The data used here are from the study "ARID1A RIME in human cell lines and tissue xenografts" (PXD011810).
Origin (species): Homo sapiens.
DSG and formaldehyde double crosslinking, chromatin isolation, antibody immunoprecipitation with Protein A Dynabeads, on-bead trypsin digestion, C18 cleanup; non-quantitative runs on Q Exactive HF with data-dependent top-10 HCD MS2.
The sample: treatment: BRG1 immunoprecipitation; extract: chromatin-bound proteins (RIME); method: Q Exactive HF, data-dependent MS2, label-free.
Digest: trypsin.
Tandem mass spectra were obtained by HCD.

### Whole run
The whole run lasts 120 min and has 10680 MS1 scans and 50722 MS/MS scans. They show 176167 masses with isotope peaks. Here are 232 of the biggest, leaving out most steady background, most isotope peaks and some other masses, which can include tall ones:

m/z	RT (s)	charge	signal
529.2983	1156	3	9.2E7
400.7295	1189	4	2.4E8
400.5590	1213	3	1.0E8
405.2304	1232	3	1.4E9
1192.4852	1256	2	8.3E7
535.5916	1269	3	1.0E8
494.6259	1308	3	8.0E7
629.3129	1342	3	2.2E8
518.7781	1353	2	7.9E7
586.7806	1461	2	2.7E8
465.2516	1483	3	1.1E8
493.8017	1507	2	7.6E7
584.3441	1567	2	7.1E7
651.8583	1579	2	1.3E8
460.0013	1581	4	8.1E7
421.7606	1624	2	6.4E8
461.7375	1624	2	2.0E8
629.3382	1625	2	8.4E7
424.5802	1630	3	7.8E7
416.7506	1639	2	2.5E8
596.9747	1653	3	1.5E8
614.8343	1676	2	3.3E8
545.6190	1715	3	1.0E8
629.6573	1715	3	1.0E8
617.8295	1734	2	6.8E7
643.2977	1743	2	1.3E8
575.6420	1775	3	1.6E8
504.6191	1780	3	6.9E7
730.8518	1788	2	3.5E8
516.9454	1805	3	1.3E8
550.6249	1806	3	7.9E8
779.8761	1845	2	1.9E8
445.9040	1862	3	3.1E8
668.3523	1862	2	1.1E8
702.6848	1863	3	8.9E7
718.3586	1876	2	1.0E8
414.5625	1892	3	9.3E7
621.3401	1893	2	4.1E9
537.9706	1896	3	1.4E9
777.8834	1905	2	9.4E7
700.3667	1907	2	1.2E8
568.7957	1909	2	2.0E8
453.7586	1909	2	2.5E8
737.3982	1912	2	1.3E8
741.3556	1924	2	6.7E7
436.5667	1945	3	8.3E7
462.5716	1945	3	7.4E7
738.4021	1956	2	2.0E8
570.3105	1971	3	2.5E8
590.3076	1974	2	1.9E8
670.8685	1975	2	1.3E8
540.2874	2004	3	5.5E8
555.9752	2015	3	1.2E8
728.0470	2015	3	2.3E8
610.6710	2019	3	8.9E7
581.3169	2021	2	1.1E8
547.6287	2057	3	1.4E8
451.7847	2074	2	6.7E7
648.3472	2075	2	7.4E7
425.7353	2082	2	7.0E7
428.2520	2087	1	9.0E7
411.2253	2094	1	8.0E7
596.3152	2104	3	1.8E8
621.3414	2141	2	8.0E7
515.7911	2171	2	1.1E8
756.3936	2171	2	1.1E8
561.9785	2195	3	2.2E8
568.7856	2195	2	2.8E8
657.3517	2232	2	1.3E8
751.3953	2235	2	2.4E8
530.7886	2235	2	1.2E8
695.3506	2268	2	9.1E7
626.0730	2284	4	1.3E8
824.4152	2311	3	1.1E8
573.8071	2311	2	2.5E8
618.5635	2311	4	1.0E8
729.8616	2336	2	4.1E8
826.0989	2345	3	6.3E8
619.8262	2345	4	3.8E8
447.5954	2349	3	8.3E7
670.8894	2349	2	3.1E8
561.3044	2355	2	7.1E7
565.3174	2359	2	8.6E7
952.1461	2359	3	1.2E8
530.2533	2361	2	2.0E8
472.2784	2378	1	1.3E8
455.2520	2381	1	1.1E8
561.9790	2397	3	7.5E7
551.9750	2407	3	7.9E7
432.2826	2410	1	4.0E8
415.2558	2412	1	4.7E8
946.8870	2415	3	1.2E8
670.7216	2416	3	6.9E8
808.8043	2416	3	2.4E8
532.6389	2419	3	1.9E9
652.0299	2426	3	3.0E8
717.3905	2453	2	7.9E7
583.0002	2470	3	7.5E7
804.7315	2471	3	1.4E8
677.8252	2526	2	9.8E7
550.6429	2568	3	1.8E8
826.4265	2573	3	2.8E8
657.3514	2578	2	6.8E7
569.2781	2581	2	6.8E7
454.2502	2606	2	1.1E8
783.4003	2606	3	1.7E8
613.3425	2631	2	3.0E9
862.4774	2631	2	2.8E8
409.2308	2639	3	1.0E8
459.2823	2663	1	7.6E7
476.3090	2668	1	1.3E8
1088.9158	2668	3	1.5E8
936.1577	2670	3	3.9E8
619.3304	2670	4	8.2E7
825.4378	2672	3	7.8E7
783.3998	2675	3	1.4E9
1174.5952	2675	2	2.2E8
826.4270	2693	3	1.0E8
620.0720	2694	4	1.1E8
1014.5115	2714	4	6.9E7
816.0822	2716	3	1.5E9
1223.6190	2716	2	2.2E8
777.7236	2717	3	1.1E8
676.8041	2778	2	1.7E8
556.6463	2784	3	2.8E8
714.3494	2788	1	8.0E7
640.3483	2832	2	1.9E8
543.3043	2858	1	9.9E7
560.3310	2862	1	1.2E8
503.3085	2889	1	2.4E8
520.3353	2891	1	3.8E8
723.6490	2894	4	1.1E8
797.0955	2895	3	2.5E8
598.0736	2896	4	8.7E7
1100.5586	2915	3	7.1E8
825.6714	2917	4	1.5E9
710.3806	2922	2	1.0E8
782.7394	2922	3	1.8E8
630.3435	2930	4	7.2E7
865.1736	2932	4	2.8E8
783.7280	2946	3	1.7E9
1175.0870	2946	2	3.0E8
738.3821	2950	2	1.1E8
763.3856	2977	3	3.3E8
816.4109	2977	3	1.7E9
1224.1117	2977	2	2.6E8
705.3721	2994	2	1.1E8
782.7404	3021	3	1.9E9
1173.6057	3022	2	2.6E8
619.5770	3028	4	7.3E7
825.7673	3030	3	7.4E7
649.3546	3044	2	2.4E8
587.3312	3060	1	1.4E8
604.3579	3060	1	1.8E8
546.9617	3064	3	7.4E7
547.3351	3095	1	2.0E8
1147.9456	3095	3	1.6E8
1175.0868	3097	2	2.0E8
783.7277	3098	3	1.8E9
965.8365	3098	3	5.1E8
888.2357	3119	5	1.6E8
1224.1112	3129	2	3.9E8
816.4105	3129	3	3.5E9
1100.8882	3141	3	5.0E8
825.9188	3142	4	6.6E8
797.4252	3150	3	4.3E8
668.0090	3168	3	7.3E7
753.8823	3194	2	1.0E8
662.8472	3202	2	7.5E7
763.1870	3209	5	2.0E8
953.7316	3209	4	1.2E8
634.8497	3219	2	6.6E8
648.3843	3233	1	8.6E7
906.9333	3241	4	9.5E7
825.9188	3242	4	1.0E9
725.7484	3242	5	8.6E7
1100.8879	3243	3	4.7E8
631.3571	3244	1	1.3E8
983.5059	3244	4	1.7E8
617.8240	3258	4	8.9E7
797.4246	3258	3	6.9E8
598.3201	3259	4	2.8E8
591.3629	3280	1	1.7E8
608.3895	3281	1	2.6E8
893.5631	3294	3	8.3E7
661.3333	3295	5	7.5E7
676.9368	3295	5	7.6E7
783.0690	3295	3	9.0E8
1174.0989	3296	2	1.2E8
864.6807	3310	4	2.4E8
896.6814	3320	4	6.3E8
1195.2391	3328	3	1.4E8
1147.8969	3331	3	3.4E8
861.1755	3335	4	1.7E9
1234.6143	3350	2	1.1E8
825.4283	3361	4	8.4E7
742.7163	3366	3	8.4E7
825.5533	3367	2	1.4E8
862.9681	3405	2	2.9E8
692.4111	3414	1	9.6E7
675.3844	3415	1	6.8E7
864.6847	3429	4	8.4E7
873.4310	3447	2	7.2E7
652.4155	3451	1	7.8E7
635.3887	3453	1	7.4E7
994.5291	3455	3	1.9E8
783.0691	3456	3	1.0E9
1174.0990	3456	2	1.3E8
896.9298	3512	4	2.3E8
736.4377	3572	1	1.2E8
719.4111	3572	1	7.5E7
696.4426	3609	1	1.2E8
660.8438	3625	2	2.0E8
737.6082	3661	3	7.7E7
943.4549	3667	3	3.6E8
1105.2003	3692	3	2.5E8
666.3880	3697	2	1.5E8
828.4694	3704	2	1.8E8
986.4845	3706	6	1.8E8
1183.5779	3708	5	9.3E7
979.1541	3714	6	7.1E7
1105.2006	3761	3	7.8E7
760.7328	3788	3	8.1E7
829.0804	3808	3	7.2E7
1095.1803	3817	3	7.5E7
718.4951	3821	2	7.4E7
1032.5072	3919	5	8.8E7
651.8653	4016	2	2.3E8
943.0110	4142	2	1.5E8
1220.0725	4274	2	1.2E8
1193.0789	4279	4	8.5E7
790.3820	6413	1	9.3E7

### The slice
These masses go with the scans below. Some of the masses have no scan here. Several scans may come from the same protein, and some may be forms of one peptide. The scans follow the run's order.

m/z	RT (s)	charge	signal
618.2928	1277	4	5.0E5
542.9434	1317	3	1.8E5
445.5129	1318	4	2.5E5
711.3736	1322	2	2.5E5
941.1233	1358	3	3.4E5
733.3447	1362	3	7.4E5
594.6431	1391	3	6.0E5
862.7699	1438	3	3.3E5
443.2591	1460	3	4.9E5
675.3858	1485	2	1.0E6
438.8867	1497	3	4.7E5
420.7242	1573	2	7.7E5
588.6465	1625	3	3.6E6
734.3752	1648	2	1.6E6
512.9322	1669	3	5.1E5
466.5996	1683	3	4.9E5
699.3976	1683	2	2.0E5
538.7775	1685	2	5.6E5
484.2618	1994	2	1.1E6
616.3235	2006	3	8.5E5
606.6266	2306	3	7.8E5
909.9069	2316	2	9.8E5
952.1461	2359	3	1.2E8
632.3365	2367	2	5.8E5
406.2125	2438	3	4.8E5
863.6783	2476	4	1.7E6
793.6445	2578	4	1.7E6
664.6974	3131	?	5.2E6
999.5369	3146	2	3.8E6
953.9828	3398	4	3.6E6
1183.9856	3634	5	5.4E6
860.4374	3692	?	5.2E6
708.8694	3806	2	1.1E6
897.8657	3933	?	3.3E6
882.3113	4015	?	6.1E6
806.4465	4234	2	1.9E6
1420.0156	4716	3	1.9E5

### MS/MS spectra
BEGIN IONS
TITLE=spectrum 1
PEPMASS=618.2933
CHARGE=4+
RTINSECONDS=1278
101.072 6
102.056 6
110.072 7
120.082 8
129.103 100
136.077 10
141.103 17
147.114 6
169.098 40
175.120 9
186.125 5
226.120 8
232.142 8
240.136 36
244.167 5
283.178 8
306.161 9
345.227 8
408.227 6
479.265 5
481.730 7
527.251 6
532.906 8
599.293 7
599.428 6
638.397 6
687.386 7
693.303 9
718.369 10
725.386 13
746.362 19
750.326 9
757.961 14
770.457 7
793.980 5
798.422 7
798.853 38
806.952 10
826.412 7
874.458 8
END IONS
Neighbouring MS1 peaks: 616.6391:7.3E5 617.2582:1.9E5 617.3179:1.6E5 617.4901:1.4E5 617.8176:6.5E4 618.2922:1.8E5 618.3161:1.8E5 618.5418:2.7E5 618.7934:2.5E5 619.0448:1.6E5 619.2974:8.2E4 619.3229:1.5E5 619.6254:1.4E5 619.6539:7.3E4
Annotation: {"y1 +R": 175.120, "y2 +M": 306.161, "y7 2+": 481.730, "y10 2+ +YME": 693.303, "y11 2+ +N": 750.326, "y12 2+ +P": 798.853, "y12 3+": 532.906, "b5": 599.293, "b6 +F": 746.362, "b7 +K": 874.458, "a6": 718.369, "immonium Q": 101.072, "immonium E": 102.056, "immonium F": 120.082, "immonium Y": 136.077}
What it could be: {"RQQEGFKPNYMENREQEMR": "fairly confident, 90%"}

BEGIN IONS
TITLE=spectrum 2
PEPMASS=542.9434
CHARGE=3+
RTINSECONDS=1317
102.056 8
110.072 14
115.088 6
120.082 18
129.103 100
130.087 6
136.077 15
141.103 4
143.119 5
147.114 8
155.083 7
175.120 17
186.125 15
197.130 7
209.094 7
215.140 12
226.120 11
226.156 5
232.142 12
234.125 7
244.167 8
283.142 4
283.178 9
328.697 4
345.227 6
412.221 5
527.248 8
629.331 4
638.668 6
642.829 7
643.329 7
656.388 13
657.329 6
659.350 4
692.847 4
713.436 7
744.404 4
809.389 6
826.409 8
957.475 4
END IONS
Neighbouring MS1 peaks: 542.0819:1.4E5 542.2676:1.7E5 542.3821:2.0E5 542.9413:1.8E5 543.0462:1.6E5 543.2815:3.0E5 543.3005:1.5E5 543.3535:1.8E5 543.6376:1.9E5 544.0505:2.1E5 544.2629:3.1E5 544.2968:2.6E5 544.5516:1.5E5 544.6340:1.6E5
Annotation: {"y1 +R": 175.120, "y5": 656.388, "y5 2+": 328.697, "y8 +DGE": 957.475, "y12 2+": 657.329, "y13 2+ +A": 692.847, "a1": 102.056, "a2": 215.140}
What it could be: {"ELAGGLEDGEPQQKR": "fairly confident, 90%"}

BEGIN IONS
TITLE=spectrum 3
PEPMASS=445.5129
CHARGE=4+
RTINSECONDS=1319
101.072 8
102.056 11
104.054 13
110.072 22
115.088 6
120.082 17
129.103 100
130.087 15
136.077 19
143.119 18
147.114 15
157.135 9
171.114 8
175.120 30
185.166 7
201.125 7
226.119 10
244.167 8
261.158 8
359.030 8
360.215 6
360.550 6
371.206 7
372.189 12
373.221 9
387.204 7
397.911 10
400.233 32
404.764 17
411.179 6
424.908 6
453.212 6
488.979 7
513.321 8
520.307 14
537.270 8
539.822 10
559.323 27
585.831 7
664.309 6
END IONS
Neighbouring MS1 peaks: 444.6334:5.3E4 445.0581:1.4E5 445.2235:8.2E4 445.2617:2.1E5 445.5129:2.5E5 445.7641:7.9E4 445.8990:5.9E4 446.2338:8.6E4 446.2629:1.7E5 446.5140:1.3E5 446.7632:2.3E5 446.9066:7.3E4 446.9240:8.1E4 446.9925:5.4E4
Annotation: {"y1 +K": 147.114, "y2 +N": 261.158, "y5 +GLQ": 559.323, "y1-H2O": 129.103, "y1-NH3": 130.087, "y3-H2O": 371.206, "y3-NH3": 372.189, "immonium Q": 101.072, "immonium E": 102.056, "immonium H": 110.072}
What it could be: {"LKEIHEKEVLGLQNK via the M+1 peak": "tentative, 60%"}

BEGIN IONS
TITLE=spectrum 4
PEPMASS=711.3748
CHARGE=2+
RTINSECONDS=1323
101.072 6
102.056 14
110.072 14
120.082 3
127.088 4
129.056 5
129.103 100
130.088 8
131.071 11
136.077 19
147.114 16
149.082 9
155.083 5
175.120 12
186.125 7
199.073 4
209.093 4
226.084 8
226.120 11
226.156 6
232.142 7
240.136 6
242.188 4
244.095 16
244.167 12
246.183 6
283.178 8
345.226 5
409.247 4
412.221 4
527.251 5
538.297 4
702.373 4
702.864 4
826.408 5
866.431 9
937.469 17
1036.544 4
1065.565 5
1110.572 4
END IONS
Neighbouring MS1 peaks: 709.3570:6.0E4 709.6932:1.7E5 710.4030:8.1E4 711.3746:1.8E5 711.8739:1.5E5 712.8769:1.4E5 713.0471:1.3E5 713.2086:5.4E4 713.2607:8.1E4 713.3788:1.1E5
Annotation: {"y1 +K": 147.114, "y2 +V": 246.183, "y3 +Y": 409.247, "y7": 866.431, "y8 +A": 937.469, "y9 +K": 1065.565, "b2 +EN": 244.095, "y1-H2O": 129.103, "y1-NH3": 130.088, "b2-H2O": 226.084, "a1": 102.056, "parent-H2O 2+": 702.373, "parent-NH3 2+": 702.864, "immonium Q": 101.072, "immonium Y": 136.077}
What it could be: {"ENLKAAQEEYVK": "confident, 99%"}

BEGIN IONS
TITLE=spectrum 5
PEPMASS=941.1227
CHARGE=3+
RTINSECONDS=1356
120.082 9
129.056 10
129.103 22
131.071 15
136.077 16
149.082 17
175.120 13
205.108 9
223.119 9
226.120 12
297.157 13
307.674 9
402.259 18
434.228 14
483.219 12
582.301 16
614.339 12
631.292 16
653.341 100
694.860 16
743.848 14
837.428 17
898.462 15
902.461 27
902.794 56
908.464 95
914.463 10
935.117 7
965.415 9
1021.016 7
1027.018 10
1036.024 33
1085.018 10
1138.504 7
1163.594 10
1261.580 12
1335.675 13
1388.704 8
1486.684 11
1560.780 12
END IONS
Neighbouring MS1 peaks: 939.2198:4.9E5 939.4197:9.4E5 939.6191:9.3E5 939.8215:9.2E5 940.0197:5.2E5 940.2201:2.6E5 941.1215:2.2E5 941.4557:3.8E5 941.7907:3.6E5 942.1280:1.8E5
Annotation: {"y1 +R": 175.120, "y3 +AR": 402.259, "y5 +PD": 614.339, "y5 2+": 307.674, "y8 +PSS(ph)": 965.415, "y8 2+": 483.219, "y11 +PAQ": 1261.580, "y11 2+": 631.292, "y14 +PGA": 1486.684, "y14 2+": 743.848, "y22 2+": 1085.018, "b7": 653.341, "b9 +PS": 837.428, "b13": 1163.594, "b13 2+": 582.301, "b15 +AT": 1335.675, "b18 +PGA": 1560.780, "b23 2+": 1021.016, "y8-H3PO4 2+": 434.228, "y14-H3PO4": 1388.704, "y14-H3PO4 2+": 694.860, "y22-H3PO4 2+": 1036.024, "b2-NH3 2+": 120.082, "parent-H3PO4 3+": 908.464, "parent-H2O 3+": 935.117, "internal-QP": 226.120, "internal-PAQ": 297.157}
What it could be: {"VRGGAPDPSPGATATPGAPAQPSS(ph)PDARR": "leaning, 80%", "VRGGAPDPSPGATATPGAPAQPS(ph)SPDARR": "doubtful, 10%"}
These differ only in where the modification sits.

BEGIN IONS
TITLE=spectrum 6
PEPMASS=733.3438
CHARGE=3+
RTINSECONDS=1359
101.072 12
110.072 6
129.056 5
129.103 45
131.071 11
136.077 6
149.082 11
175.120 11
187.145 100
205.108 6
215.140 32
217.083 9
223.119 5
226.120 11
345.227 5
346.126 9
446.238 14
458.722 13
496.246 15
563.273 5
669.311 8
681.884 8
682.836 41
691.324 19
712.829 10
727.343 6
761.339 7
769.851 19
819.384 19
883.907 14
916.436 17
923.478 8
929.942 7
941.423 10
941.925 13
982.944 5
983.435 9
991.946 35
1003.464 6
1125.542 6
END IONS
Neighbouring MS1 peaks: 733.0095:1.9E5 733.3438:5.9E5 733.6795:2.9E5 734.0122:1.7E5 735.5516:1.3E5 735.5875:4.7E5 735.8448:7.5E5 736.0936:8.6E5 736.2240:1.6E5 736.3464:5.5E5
Annotation: {"y1 +R": 175.120, "y4 +PSS": 446.238, "y7 +GGM": 691.324, "y8 +Q": 819.384, "y9 +P": 916.436, "y9 2+": 458.722, "y10 +S": 1003.464, "parent-H2O 3+": 727.343, "immonium Q": 101.072}
What it could be: {"KTAFGTSSAQTDSPQGGMPSSR": "fairly confident, 90%"}

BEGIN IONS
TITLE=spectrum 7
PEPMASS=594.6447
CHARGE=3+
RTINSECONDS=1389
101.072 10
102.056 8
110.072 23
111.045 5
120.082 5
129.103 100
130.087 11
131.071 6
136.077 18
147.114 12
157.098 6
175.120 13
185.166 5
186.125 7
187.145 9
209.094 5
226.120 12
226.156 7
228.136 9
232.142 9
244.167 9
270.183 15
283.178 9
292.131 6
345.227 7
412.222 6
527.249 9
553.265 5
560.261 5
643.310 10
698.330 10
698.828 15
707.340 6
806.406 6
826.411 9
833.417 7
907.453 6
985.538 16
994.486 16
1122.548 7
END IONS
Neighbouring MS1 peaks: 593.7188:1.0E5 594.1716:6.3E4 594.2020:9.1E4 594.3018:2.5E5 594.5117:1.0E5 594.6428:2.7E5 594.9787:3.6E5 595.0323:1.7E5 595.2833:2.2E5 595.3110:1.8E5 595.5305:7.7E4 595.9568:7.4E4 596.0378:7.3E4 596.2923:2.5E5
Annotation: {"y1 +R": 175.120, "y7": 806.406, "y8 +T": 907.453, "y9 +S": 994.486, "y10 +Q": 1122.548, "y11 2+ +Y": 643.310, "y12 2+ +Q": 707.340, "b2 +VG": 157.098, "b3 +L": 270.183, "y10-NH3 2+": 553.265, "y12-H2O 2+": 698.330, "y12-NH3 2+": 698.828, "y15-NH3 2+": 833.417, "a2": 129.103, "internal-VQ": 228.136, "internal-QY": 292.131, "immonium Q": 101.072, "immonium E": 102.056, "immonium Y": 136.077}
What it could be: {"VGLVQYQSTSEEKASR": "confident, 99%"}

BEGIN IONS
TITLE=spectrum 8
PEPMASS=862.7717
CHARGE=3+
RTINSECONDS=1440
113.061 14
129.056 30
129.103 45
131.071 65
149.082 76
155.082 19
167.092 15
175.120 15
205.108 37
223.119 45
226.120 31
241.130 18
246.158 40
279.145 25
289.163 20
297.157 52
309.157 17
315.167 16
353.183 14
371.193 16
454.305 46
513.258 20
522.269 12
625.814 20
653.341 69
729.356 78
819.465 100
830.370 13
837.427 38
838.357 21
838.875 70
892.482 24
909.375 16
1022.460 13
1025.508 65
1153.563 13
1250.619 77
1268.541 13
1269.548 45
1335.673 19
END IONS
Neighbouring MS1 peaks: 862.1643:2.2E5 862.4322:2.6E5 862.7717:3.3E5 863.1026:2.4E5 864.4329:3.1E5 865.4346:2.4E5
Annotation: {"y1 +R": 175.120, "y2 +A": 246.158, "y7": 729.356, "y10 +PAQ": 1025.508, "y10 2+": 513.258, "y12 +GA": 1153.563, "y13 +P": 1250.619, "y13 2+": 625.814, "b7": 653.341, "b9 +PS": 837.427, "b15": 1335.673, "internal-GAP": 226.120, "internal-PAQ": 297.157, "internal-TATP": 371.193, "internal-PGAPAQ": 522.269}
What it could be: {"VRGGAPDPSPGATATPGAPAQPSSPDAR via the M+1 peak": "fairly confident, 90%"}

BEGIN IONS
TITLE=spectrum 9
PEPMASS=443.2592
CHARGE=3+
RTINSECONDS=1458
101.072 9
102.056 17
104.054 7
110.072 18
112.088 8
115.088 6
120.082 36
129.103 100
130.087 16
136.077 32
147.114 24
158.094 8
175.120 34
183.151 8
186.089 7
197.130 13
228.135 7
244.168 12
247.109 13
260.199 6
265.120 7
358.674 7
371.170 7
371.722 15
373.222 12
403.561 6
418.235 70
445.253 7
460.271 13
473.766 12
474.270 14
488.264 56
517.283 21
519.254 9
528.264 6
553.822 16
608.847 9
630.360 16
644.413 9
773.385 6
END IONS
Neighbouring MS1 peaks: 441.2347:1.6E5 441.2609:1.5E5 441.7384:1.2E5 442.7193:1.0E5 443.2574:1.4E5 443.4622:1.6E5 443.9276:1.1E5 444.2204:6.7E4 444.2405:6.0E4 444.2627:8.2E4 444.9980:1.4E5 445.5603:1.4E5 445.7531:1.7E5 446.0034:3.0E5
Annotation: {"y1 +K": 147.114, "y2 +I": 260.199, "y6": 630.360, "b4": 488.264, "y1-H2O": 129.103, "y1-NH3": 130.087, "internal-NANA": 371.170, "immonium R-NH3": 112.088, "immonium Y": 136.077}
What it could be: {"RPYAPINANAIK": "fairly confident, 90%"}

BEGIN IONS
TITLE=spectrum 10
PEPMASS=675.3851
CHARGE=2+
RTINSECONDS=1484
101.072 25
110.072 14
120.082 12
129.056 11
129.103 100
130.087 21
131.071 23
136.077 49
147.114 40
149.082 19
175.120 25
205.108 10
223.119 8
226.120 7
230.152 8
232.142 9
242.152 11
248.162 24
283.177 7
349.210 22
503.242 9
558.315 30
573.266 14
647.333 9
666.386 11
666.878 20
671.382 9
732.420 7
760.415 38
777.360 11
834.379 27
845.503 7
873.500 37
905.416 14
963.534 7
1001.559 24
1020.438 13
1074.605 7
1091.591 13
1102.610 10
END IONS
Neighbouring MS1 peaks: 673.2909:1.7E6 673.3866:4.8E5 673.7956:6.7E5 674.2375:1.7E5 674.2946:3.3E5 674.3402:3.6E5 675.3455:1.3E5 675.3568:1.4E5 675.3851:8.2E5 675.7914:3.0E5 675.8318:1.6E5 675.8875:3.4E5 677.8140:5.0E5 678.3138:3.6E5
Annotation: {"y1 +K": 147.114, "y2 +T": 248.162, "y3 +T": 349.210, "b5": 647.333, "b6 +L": 760.415, "b7 +L": 873.500, "b8 +Q": 1001.559, "b9 +T": 1102.610, "y1-H2O": 129.103, "y1-NH3": 130.087, "y2-H2O": 230.152, "a6": 732.420, "a7": 845.503, "parent-H2O 2+": 666.386, "parent-NH3 2+": 666.878, "immonium Q": 101.072, "immonium F": 120.082}
What it could be: {"NRQTFLLQTTK": "confident, 99%"}

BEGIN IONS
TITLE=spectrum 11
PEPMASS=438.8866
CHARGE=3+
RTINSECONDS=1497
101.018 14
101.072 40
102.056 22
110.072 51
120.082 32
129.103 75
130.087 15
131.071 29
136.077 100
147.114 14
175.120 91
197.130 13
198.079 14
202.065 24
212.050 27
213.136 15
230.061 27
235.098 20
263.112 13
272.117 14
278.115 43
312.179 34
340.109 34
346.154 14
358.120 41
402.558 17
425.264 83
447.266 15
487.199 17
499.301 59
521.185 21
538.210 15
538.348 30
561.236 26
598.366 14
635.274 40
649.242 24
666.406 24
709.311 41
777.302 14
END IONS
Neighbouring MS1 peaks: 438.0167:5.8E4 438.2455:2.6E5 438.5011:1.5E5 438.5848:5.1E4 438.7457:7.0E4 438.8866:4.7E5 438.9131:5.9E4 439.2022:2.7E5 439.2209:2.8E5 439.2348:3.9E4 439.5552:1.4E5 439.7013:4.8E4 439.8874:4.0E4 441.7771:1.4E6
Annotation: {"y1 +R": 175.120, "y2 +H": 312.179, "y3 +I": 425.264, "y3 2+": 213.136, "y4 +I": 538.348, "y5 +Q": 666.406, "immonium Q": 101.072, "immonium E": 102.056, "immonium H": 110.072}
What it could be: {"HMHENQIIHR": "fairly confident, 90%"}

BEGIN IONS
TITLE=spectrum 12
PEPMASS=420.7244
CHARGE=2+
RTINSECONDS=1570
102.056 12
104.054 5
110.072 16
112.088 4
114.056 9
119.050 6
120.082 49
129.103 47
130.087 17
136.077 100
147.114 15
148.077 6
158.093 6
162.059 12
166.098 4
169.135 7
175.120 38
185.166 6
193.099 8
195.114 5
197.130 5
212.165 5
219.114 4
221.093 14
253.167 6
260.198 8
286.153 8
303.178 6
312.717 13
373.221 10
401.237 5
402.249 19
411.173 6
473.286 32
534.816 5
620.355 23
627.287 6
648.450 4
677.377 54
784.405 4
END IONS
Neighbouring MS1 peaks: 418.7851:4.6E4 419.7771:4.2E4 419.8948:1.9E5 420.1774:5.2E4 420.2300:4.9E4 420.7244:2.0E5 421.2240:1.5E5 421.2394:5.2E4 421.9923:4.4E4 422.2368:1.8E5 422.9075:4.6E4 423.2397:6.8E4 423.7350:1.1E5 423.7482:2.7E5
Annotation: {"y1 +R": 175.120, "y2 +Q": 303.178, "y3 +V": 402.249, "y4 +A": 473.286, "y5 +F": 620.355, "y6 +G": 677.377, "b2 +YG": 221.093, "y1-NH3": 158.093, "y2-NH3": 286.153, "a2": 193.099, "internal-FA": 219.114, "immonium R-NH3": 112.088, "immonium F": 120.082, "immonium Y": 136.077}
What it could be: {"YGFAVQR": "confident, 99%"}

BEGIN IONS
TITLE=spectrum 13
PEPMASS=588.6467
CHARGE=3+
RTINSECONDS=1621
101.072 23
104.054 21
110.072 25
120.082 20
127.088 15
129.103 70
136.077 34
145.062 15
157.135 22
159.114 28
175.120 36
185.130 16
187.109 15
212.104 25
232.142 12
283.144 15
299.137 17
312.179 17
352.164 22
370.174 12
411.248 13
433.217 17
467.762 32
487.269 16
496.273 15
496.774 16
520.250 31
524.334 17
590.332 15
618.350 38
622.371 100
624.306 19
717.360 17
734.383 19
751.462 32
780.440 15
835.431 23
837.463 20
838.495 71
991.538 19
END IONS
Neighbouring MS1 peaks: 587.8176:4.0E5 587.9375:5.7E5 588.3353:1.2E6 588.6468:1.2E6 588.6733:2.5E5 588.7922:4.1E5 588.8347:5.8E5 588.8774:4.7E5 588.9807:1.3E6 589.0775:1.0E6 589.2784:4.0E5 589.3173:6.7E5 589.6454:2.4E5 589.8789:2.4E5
Annotation: {"y1 +R": 175.120, "y2 +H": 312.179, "y3 +V": 411.248, "y4 +L": 524.334, "y7 +GGL": 751.462, "y8 +S": 838.495, "y12 2+": 618.350, "b2 +GS": 145.062, "internal-PSN": 299.137, "internal-APSN": 370.174, "immonium Q": 101.072, "immonium H": 110.072}
What it could be: {"GSGQQAPSNVSGGLLVHR": "fairly confident, 90%"}

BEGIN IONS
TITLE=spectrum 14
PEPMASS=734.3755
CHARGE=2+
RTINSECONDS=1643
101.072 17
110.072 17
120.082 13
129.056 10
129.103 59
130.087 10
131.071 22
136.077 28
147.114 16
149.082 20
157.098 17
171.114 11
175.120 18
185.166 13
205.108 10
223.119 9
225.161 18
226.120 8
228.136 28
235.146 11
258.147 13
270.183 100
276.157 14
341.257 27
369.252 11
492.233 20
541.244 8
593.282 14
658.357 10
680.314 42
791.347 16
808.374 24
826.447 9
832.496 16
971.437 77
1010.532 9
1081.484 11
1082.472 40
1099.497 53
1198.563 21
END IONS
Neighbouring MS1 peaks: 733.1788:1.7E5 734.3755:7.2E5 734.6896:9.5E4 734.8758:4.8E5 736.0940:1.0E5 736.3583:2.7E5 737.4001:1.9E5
Compared with scan 7, this peptide measures about 314.18 Da lighter. The peaks in common include scan 7's b2 and b3. Shifted by that mass: scan 7's y7 to 492.233 (y4 here), y8 to 593.282 (y5 here), y9 to 680.314 (y6 here), y10 to 808.374 (y7 here).
Annotation: {"y1 +K": 147.114, "y2 +E": 276.157, "y4 +SE": 492.233, "y5 +T": 593.282, "y6 +S": 680.314, "y7 +Q": 808.374, "y8 +Y": 971.437, "y9 +Q": 1099.497, "y10 +V": 1198.563, "b2 +VG": 157.098, "b3 +L": 270.183, "b4 +V": 369.252, "y1-NH3": 130.087, "y2-H2O": 258.147, "y7-NH3": 791.347, "y9-H2O": 1081.484, "y9-NH3": 1082.472, "y9-H2O 2+": 541.244, "a2": 129.103, "a4": 341.257, "internal-GL": 171.114, "internal-VQ": 228.136, "immonium Q": 101.072, "immonium Y": 136.077}
What it could be: {"VGLVQYQSTSEEK": "confident, 99%"}

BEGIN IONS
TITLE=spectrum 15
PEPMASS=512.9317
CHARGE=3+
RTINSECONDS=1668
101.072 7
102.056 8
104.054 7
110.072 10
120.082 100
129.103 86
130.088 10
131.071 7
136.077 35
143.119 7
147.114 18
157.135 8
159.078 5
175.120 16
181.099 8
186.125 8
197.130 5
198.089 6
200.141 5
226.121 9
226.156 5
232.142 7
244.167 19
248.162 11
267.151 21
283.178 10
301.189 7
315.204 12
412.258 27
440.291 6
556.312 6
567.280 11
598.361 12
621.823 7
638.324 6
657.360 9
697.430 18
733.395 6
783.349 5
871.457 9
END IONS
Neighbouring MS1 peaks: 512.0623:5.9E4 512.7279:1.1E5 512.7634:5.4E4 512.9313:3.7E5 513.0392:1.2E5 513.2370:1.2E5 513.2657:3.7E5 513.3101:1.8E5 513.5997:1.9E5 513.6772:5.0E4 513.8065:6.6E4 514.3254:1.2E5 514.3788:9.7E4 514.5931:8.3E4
Annotation: {"y1 +K": 147.114, "y3 +PA": 315.204, "y4 +P": 412.258, "y6 +GS": 556.312, "y7 +T": 657.360, "y9 +DV": 871.457, "y13 2+": 621.823, "y1-H2O": 129.103, "y1-NH3": 130.088, "y2-H2O": 200.141, "a2": 267.151, "immonium F": 120.082}
What it could be: {"FFDGAKDVTGSPPAK": "confident, 98%"}

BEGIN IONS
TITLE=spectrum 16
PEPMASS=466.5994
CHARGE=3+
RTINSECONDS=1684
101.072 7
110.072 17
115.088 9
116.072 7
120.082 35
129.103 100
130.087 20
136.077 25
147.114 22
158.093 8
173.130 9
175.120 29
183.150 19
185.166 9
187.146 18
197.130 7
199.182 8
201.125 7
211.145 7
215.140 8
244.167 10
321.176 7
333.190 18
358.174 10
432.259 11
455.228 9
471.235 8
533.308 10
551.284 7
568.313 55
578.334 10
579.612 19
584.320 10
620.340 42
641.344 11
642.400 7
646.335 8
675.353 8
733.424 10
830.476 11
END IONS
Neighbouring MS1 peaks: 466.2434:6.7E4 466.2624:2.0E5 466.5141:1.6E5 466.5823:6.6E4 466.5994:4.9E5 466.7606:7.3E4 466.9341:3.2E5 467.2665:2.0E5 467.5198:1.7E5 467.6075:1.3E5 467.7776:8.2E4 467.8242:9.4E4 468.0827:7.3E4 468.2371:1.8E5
Annotation: {"y1 +R": 175.120, "y3 +GT": 333.190, "y4 +V": 432.259, "y5 +T": 533.308, "y6 +S": 620.340, "y7 +I": 733.424, "y8 +P": 830.476, "b3 +KND": 358.174, "b4 +P": 455.228, "b5 +L": 568.313, "y1-NH3": 158.093, "b5-NH3": 551.284}
What it could be: {"KNDPLPISTVGTR": "confident, 99%"}

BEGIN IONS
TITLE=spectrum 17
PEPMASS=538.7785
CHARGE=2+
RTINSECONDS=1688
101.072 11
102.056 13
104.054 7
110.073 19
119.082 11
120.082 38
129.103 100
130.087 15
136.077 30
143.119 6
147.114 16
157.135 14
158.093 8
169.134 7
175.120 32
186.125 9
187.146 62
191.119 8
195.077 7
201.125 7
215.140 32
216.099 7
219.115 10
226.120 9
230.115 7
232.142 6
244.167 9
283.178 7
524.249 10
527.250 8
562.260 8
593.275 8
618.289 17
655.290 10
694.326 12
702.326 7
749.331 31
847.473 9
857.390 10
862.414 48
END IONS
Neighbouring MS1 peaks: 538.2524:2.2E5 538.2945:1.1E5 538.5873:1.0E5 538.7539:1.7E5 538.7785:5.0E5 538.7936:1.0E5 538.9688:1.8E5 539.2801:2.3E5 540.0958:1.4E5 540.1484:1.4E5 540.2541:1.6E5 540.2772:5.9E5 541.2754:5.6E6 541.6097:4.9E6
Annotation: {"y1 +R": 175.120, "y5": 618.289, "y6 +M": 749.331, "y7 +L": 862.414, "b2 +TL": 215.140, "y1-NH3": 158.093, "a2": 187.146, "immonium E": 102.056, "immonium M": 104.054}
What it could be: {"TLLMENAER": "confident, 99%"}

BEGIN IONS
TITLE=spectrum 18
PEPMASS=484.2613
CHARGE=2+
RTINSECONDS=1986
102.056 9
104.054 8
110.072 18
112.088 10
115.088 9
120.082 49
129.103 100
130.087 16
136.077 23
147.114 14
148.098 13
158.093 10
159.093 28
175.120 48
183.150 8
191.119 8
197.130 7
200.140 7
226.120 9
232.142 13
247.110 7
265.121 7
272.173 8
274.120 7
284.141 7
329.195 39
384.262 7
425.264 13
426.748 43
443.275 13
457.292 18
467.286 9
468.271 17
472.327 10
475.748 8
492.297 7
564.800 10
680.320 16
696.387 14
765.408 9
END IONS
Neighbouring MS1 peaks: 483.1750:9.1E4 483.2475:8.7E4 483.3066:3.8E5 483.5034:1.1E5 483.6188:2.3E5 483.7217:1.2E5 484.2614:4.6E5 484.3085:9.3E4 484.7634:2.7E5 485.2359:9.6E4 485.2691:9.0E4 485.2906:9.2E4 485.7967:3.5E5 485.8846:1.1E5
Annotation: {"y1 +R": 175.120, "y4 +GFI": 492.297, "y6 +GF": 696.387, "y7 2+ +R": 426.748, "b6": 680.320, "y1-NH3": 158.093, "parent-NH3 2+": 475.748, "immonium R-NH3": 112.088, "immonium F": 120.082}
What it could be: {"DRGFGFIR": "confident, 99%"}

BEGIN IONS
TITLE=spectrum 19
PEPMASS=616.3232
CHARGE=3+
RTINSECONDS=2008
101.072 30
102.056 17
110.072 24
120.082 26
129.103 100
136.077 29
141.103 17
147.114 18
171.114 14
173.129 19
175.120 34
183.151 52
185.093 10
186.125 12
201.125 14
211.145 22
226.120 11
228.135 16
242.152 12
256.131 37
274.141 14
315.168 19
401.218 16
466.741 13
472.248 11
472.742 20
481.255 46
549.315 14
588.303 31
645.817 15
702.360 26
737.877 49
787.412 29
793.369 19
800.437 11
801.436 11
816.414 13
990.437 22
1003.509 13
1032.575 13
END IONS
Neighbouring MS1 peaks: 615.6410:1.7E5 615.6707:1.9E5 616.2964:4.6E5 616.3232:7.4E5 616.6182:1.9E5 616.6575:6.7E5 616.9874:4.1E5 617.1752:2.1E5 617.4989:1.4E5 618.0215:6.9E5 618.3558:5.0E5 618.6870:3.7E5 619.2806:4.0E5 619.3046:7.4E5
Annotation: {"y1 +R": 175.120, "y8 2+": 481.255, "y10 2+ +VD": 588.303, "y11 2+ +D": 645.817, "y12 2+ +L": 702.360, "y13 2+ +A": 737.877, "y14 2+ +V": 787.412, "b3 +SSV": 274.141, "y7-NH3": 816.414, "y8-NH3 2+": 472.742, "b3-H2O": 256.131, "internal-PGA": 226.120, "immonium Q": 101.072, "immonium Y": 136.077}
What it could be: {"SSVVALDVDQPGANYRR": "fairly confident, 90%"}

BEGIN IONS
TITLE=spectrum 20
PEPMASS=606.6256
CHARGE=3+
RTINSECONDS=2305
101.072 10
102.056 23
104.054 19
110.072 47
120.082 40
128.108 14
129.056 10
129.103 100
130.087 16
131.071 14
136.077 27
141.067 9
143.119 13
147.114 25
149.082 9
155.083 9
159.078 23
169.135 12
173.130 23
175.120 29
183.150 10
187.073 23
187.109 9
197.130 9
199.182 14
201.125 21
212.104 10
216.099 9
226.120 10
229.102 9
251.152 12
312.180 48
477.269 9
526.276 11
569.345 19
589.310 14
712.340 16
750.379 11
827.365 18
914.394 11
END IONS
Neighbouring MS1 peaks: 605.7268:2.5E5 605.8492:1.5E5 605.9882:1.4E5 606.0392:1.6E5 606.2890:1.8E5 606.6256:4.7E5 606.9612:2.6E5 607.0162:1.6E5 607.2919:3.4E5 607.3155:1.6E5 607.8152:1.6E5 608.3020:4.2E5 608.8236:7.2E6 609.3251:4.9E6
Annotation: {"y1 +R": 175.120, "y2 +H": 312.180, "y4 +VD": 526.276, "y6 +GE": 712.340, "y7 +N(deam)": 827.365, "y8 +S": 914.394, "b2 +VP": 197.130, "a2": 169.135, "immonium E": 102.056, "immonium M": 104.054, "immonium H": 110.072, "immonium F": 120.082}
What it could be: {"VPMTFITNSN(deam)GEVDHR": "fairly confident, 90%"}

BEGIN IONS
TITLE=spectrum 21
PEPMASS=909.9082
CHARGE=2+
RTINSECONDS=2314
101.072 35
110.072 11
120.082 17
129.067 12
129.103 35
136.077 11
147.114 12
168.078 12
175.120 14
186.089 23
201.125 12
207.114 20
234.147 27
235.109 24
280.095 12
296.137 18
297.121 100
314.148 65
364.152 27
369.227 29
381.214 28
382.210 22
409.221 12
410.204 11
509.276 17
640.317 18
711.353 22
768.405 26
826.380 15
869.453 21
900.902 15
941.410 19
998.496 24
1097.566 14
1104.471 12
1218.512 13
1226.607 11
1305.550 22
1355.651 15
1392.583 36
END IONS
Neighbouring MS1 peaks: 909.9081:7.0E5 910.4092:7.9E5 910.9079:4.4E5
Annotation: {"y1 +K": 147.114, "y2 +S": 234.147, "y3 +F": 381.214, "y4 +Q": 509.276, "y5 +M": 640.317, "y6 +A": 711.353, "y7 +D": 826.380, "y8 +D": 941.410, "y9 +Y": 1104.471, "y10 +N": 1218.512, "y11 +S": 1305.550, "y12 +S": 1392.583, "b2 +QG": 186.089, "b3 +Q": 314.148, "y1-H2O": 129.103, "b2-H2O": 168.078, "b3-H2O": 296.137, "b3-NH3": 297.121, "b4-H2O": 409.221, "b4-NH3": 410.204, "a1": 101.072, "parent-H2O 2+": 900.902, "internal-IS": 201.125, "internal-FS-CO": 207.114, "internal-FS": 235.109, "immonium F": 120.082, "immonium Y": 136.077}
What it could be: {"QGQISSNYDDAMQFSK": "confident, 99%"}

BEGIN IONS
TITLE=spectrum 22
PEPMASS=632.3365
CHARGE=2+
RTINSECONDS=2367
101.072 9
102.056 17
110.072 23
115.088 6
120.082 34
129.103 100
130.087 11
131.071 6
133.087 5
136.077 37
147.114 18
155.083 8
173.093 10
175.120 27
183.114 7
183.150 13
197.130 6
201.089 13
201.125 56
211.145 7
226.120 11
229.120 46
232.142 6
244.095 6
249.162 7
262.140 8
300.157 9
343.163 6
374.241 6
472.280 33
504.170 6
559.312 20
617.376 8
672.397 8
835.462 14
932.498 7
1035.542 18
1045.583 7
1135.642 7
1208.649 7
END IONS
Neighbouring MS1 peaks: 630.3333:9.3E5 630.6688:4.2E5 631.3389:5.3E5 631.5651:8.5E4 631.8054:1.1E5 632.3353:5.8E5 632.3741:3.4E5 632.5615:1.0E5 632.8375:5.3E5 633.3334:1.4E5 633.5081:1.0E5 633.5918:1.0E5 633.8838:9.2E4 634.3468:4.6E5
Annotation: {"y1 +K": 147.114, "y2 +D": 262.140, "y4 +PL": 472.280, "y5 +S": 559.312, "y6 +L": 672.397, "y7 +Y": 835.462, "y9 +AE": 1035.542, "b2 +VE": 229.120, "b3 +A": 300.157, "y1-H2O": 129.103, "y1-NH3": 130.087, "a2": 201.125, "internal-EA-CO": 173.093, "internal-PL-CO": 183.150, "internal-EA": 201.089, "internal-PL": 211.145, "immonium E": 102.056, "immonium Y": 136.077}
What it could be: {"VEAEYLSPLDK": "fairly confident, 90%"}

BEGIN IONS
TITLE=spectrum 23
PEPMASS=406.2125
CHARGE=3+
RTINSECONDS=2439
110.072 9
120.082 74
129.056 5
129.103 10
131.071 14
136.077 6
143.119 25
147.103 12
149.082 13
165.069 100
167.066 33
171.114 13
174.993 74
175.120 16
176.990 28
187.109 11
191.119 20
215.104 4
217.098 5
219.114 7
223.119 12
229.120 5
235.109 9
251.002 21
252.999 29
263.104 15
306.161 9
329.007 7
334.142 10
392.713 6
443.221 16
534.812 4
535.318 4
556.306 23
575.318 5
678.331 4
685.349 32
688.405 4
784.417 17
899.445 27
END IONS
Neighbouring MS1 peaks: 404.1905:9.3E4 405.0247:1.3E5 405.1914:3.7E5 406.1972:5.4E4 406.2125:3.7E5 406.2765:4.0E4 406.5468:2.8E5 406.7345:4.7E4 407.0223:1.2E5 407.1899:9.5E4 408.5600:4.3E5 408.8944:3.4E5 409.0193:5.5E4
Annotation: {"y1 +R": 175.120, "y2 +M": 306.161, "y3 +H": 443.221, "y4 +I": 556.306, "y5 +E": 685.349, "y6 +V": 784.417, "y6 2+": 392.713, "y7 +D": 899.445, "b2 +VA": 171.114, "a2": 143.119, "internal-AFD": 334.142, "immonium H": 110.072, "immonium F": 120.082}
What it could be: {"VAFDVEIHMR": "confident, 99%"}

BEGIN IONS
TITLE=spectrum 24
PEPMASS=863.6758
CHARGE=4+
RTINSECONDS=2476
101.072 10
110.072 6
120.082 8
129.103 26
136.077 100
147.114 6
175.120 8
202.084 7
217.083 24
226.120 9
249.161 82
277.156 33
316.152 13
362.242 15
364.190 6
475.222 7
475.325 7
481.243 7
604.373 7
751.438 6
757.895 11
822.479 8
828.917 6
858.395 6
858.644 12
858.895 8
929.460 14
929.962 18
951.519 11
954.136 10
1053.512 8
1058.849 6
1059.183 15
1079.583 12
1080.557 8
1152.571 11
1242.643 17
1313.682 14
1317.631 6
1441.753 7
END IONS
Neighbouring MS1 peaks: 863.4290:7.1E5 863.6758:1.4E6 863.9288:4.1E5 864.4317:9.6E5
Annotation: {"y1 +K": 147.114, "y3 +SK": 362.242, "y4 +I": 475.325, "y5 +E": 604.373, "y6 +F": 751.438, "y7 +A": 822.479, "y8 +E": 951.519, "y9 +Q": 1079.583, "y10 +Y": 1242.643, "y11 +A": 1313.682, "y12 +Q": 1441.753, "y14 2+ +SQ": 828.917, "y16 2+ +SN": 929.460, "y29 3+": 1058.849, "b2 +YL": 277.156, "b3 +S": 364.190, "y1-H2O": 129.103, "b4-H2O": 475.222, "a2": 249.161, "internal-SN": 202.084, "internal-SE": 217.083, "internal-SEV": 316.152, "immonium Q": 101.072, "immonium F": 120.082, "immonium Y": 136.077, "y16 2+ 13C": 929.962, "y29 3+ 13C": 1059.183}
What it could be: {"YLSEVASGDNKQTTVSNSQQAYQEAFEISKK via the M+1 peak": "tentative, 45%", "YLSEVASGDN(deam)KQTTVSNSQQAYQEAFEISKK": "doubtful, 25%", "YLSEVASGDNKQTTVSN(deam)SQQAYQEAFEISKK": "doubtful, 10%"}

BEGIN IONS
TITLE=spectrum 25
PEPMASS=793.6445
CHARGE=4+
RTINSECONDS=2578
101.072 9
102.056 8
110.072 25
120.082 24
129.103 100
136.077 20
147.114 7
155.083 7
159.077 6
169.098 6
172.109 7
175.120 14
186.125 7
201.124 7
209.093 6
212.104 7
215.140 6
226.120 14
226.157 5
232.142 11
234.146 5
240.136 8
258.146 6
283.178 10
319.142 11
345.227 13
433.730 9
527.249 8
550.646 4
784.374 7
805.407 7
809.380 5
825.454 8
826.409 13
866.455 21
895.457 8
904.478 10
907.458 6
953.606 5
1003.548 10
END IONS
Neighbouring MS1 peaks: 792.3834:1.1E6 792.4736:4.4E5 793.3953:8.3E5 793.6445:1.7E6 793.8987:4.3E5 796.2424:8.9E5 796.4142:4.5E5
Annotation: {"y1 +K": 147.114, "y2 +S": 234.146, "y8": 805.407, "y9 +V": 904.478, "y10 +V": 1003.548, "y24 3+": 895.457, "b2 +TG": 159.077, "b3 +V": 258.146, "y1-H2O": 129.103, "b3-H2O": 240.136, "immonium Q": 101.072, "immonium E": 102.056, "immonium H": 110.072, "immonium F": 120.082}
What it could be: {"TGVTEPMN(deam)HDQFHLVPNHIVVSAEGNISK": "doubtful, 35%", "TGVTEPMNHDQFHLVPN(deam)HIVVSAEGNISK": "doubtful, 35%", "TGVTEPMNHDQFHLVPNHIVVSAEGNISK via the M+1 peak": "doubtful, 10%", "TGVTEPMNHDQ(deam)FHLVPNHIVVSAEGNISK": "doubtful, 10%"}
Either deamidation, or the instrument picked a heavier isotope.

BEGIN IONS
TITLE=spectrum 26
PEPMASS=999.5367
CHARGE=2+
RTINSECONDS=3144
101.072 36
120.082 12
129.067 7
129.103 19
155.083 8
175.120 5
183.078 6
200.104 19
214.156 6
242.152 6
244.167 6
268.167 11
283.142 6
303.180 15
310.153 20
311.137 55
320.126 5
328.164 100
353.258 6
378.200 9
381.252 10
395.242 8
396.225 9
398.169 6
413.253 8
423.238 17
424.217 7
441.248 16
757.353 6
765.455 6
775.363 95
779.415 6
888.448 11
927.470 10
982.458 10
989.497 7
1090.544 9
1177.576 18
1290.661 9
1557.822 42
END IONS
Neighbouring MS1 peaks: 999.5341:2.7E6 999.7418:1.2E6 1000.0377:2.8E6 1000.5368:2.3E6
Annotation: {"y4": 378.200, "y8": 775.363, "y9 +L": 888.448, "y10 +T": 989.497, "y11 +T": 1090.544, "y12 +S": 1177.576, "y13 +L": 1290.661, "y16 +PGL": 1557.822, "y16 2+": 779.415, "b2 +QA": 200.104, "b3 +Q": 328.164, "b4 +I": 441.248, "y1-H2O": 129.103, "y8-H2O": 757.353, "b2-NH3": 183.078, "b3-H2O": 310.153, "b3-NH3": 311.137, "b4-H2O": 423.238, "b4-NH3": 424.217, "a1": 101.072, "a4": 413.253, "internal-PG": 155.083, "internal-QI-CO": 214.156, "internal-QI": 242.152, "internal-IPG": 268.167, "internal-PGQ": 283.142, "internal-IPGL": 381.252, "internal-QIPG": 396.225, "internal-PGQD": 398.169}
What it could be: {"QAQIPGLLSTTLPGQDSGSK": "confident, 99%"}

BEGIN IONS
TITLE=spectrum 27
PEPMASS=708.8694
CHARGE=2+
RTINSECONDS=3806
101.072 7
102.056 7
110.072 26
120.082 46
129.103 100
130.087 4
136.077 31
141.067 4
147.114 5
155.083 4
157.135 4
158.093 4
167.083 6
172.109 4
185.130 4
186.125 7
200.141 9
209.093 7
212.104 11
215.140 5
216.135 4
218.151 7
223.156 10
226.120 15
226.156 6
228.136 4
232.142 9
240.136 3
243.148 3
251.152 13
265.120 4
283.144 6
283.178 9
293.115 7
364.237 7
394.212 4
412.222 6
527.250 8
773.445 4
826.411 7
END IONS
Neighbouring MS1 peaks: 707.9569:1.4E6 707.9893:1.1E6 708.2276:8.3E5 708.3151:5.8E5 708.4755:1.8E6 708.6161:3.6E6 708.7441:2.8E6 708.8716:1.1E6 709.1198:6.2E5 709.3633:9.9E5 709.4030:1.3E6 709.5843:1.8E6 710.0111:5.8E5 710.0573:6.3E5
Annotation: none
What it could be: no reliable match

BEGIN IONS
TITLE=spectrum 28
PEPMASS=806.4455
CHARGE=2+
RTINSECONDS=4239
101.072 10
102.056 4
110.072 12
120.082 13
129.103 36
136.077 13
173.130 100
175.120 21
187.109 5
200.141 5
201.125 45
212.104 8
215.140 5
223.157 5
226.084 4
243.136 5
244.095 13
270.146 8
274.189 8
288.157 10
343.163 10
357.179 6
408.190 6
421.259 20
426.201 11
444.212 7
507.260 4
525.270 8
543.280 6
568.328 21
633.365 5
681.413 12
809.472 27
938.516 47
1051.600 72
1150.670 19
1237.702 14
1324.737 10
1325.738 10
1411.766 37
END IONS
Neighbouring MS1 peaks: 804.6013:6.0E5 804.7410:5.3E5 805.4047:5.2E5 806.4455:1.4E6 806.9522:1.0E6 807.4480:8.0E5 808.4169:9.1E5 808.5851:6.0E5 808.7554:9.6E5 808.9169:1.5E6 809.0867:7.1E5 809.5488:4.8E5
Annotation: {"y1 +R": 175.120, "y2 +V": 274.189, "y3 +F": 421.259, "y4 +F": 568.328, "y5 +L": 681.413, "y6 +Q": 809.472, "y7 +E": 938.516, "y8 +I": 1051.600, "y9 +V": 1150.670, "y10 +S": 1237.702, "y11 +S": 1324.737, "y12 +S": 1411.766, "b2 +TV": 201.125, "b3 +S": 288.157, "b3-H2O": 270.146, "b4-H2O": 357.179, "b5-H2O": 444.212, "b6-H2O": 543.280, "a2": 173.130, "internal-VS": 187.109, "internal-IE-CO": 215.140, "internal-IE": 243.136, "immonium Q": 101.072, "immonium E": 102.056, "immonium F": 120.082, "y11 13C": 1325.738}
What it could be: {"TVSSSVIEQLFFVR": "confident, 99%"}

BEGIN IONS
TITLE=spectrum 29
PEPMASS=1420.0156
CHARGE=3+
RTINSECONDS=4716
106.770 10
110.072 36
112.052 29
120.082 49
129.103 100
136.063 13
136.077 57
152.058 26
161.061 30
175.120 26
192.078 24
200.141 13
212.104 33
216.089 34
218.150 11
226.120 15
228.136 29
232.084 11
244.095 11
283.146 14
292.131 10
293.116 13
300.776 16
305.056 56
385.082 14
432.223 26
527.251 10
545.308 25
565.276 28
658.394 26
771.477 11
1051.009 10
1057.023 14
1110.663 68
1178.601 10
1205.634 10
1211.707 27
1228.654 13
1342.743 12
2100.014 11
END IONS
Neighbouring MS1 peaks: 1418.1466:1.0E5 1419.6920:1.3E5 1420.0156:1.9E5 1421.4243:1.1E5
Annotation: {"y1 +R": 175.120, "y3 +QE": 432.223, "y4 +L": 545.308, "y5 +L": 658.394, "y6 +L": 771.477, "y9 +PEL": 1110.663, "y10 +T": 1211.707, "y11 +M": 1342.743, "y18 2+": 1057.023, "b10": 1178.601, "immonium F": 120.082, "immonium Y": 136.077}
What it could be: {"SKLYDEESLLSLTMSQDGFPN(deam)EDGEQMTPELLLLQER via the M+1 peak": "leaning, 70%", "SKLYDEESLLSLTMSQDGFPNEDGEQ(deam)MTPELLLLQER via the M+1 peak": "doubtful, 15%"}

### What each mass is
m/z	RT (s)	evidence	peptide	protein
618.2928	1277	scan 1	RQQEGFKPNYMENREQEMR	PSPC1
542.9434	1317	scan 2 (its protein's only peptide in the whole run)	ELAGGLEDGEPQQKR	ELAC2 (rests on one peptide)
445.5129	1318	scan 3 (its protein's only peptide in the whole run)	LKEIHEKEVLGLQNK via the M+1 peak (uncertain)	RBBP8NL, if the peptide is right (rests on one peptide)
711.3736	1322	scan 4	ENLKAAQEEYVK	ALDOA
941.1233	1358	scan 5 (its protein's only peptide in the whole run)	VRGGAPDPSPGATATPGAPAQPSS(ph)PDARR (site uncertain)	ZBTB7A (rests on one peptide)
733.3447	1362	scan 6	KTAFGTSSAQTDSPQGGMPSSR	ZNF217
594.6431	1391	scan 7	VGLVQYQSTSEEKASR	BICRAL
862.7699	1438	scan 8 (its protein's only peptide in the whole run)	VRGGAPDPSPGATATPGAPAQPSSPDAR via the M+1 peak	ZBTB7A (rests on one peptide)
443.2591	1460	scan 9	RPYAPINANAIK	MTA2
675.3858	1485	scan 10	NRQTFLLQTTK	MTA2
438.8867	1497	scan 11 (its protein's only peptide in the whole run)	HMHENQIIHR	NIM1K (rests on one peptide)
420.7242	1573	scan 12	YGFAVQR	NR2F2
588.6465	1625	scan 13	GSGQQAPSNVSGGLLVHR	BICRAL
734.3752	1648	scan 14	VGLVQYQSTSEEK	BICRAL
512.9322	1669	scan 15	FFDGAKDVTGSPPAK	ZNF217
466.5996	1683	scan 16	KNDPLPISTVGTR	INTS13
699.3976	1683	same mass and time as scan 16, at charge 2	KNDPLPISTVGTR	INTS13
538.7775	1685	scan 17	TLLMENAER	INTS13
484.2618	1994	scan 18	DRGFGFIR	PSPC1
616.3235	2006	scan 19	SSVVALDVDQPGANYRR	ZNF217
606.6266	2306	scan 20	VPMTFITNSN(deam)GEVDHR	ZNF281
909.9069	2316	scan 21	QGQISSNYDDAMQFSK	ZNF281
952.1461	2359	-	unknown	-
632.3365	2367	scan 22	VEAEYLSPLDK	ZNF217
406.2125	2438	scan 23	VAFDVEIHMR	ZNF217
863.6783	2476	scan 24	YLSEVASGDNKQTTVSNSQQAYQEAFEISKK via the M+1 peak (modification uncertain)	YWHAB
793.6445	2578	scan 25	TGVTEPMN(deam)HDQFHLVPNHIVVSAEGNISK (uncertain)	BICRAL
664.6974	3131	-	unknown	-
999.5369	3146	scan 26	QAQIPGLLSTTLPGQDSGSK	BICRAL
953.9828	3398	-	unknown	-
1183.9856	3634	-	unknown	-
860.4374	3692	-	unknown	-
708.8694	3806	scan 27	unknown	-
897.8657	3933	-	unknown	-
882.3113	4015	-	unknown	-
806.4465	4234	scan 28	TVSSSVIEQLFFVR	NR2F2 (or a close relative)
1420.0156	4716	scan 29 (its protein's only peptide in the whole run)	SKLYDEESLLSLTMSQDGFPN(deam)EDGEQMTPELLLLQER via the M+1 peak (uncertain)	CHD8 (rests on one peptide)

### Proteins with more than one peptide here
- Scans 1 and 18: 2 peptides of Paraspeckle component 1 (PSPC1, Q8WXF1). These scans cover residues 116-123 and 374-392 of its 523 residues.
- Scans 5 and 8: 2 peptides of Zinc finger and BTB domain-containing protein 7A (ZBTB7A, O95365). These scans cover residues 503-531 of its 584 residues.
- Scans 6, 15, 19, 22 and 23: 5 peptides of Zinc finger protein 217 (ZNF217, O75362). These scans cover residues 100-110, 139-148, 241-262, 560-574 and 922-938 of its 1048 residues.
- Scans 7, 13, 14, 25 and 26: 5 peptides of BRD4-interacting chromatin-remodeling complex-associated protein-like (BICRAL, Q6AI39). These scans cover residues 240-257, 636-655, 867-895 and 909-924 of its 1079 residues.
- Scans 9 and 10: 2 peptides of Metastasis-associated protein MTA2 (MTA2, O94776). These scans cover residues 450-460 and 481-492 of its 668 residues.
- Scans 12 and 28: 2 peptides of Isoform 2 of COUP transcription factor 2 (NR2F2, P24468-2). These scans cover residues 12-18 and 239-252 of its 281 residues. 1 of the peptides could also come from a close relative.
- Scans 16 and 17: 2 peptides of Integrator complex subunit 13 (INTS13, Q9NVM9). These scans cover residues 145-153 and 507-519 of its 706 residues.
- Scans 20 and 21: 2 peptides of Zinc finger protein 281 (ZNF281, Q9Y2X9). These scans cover residues 524-539 and 845-860 of its 895 residues.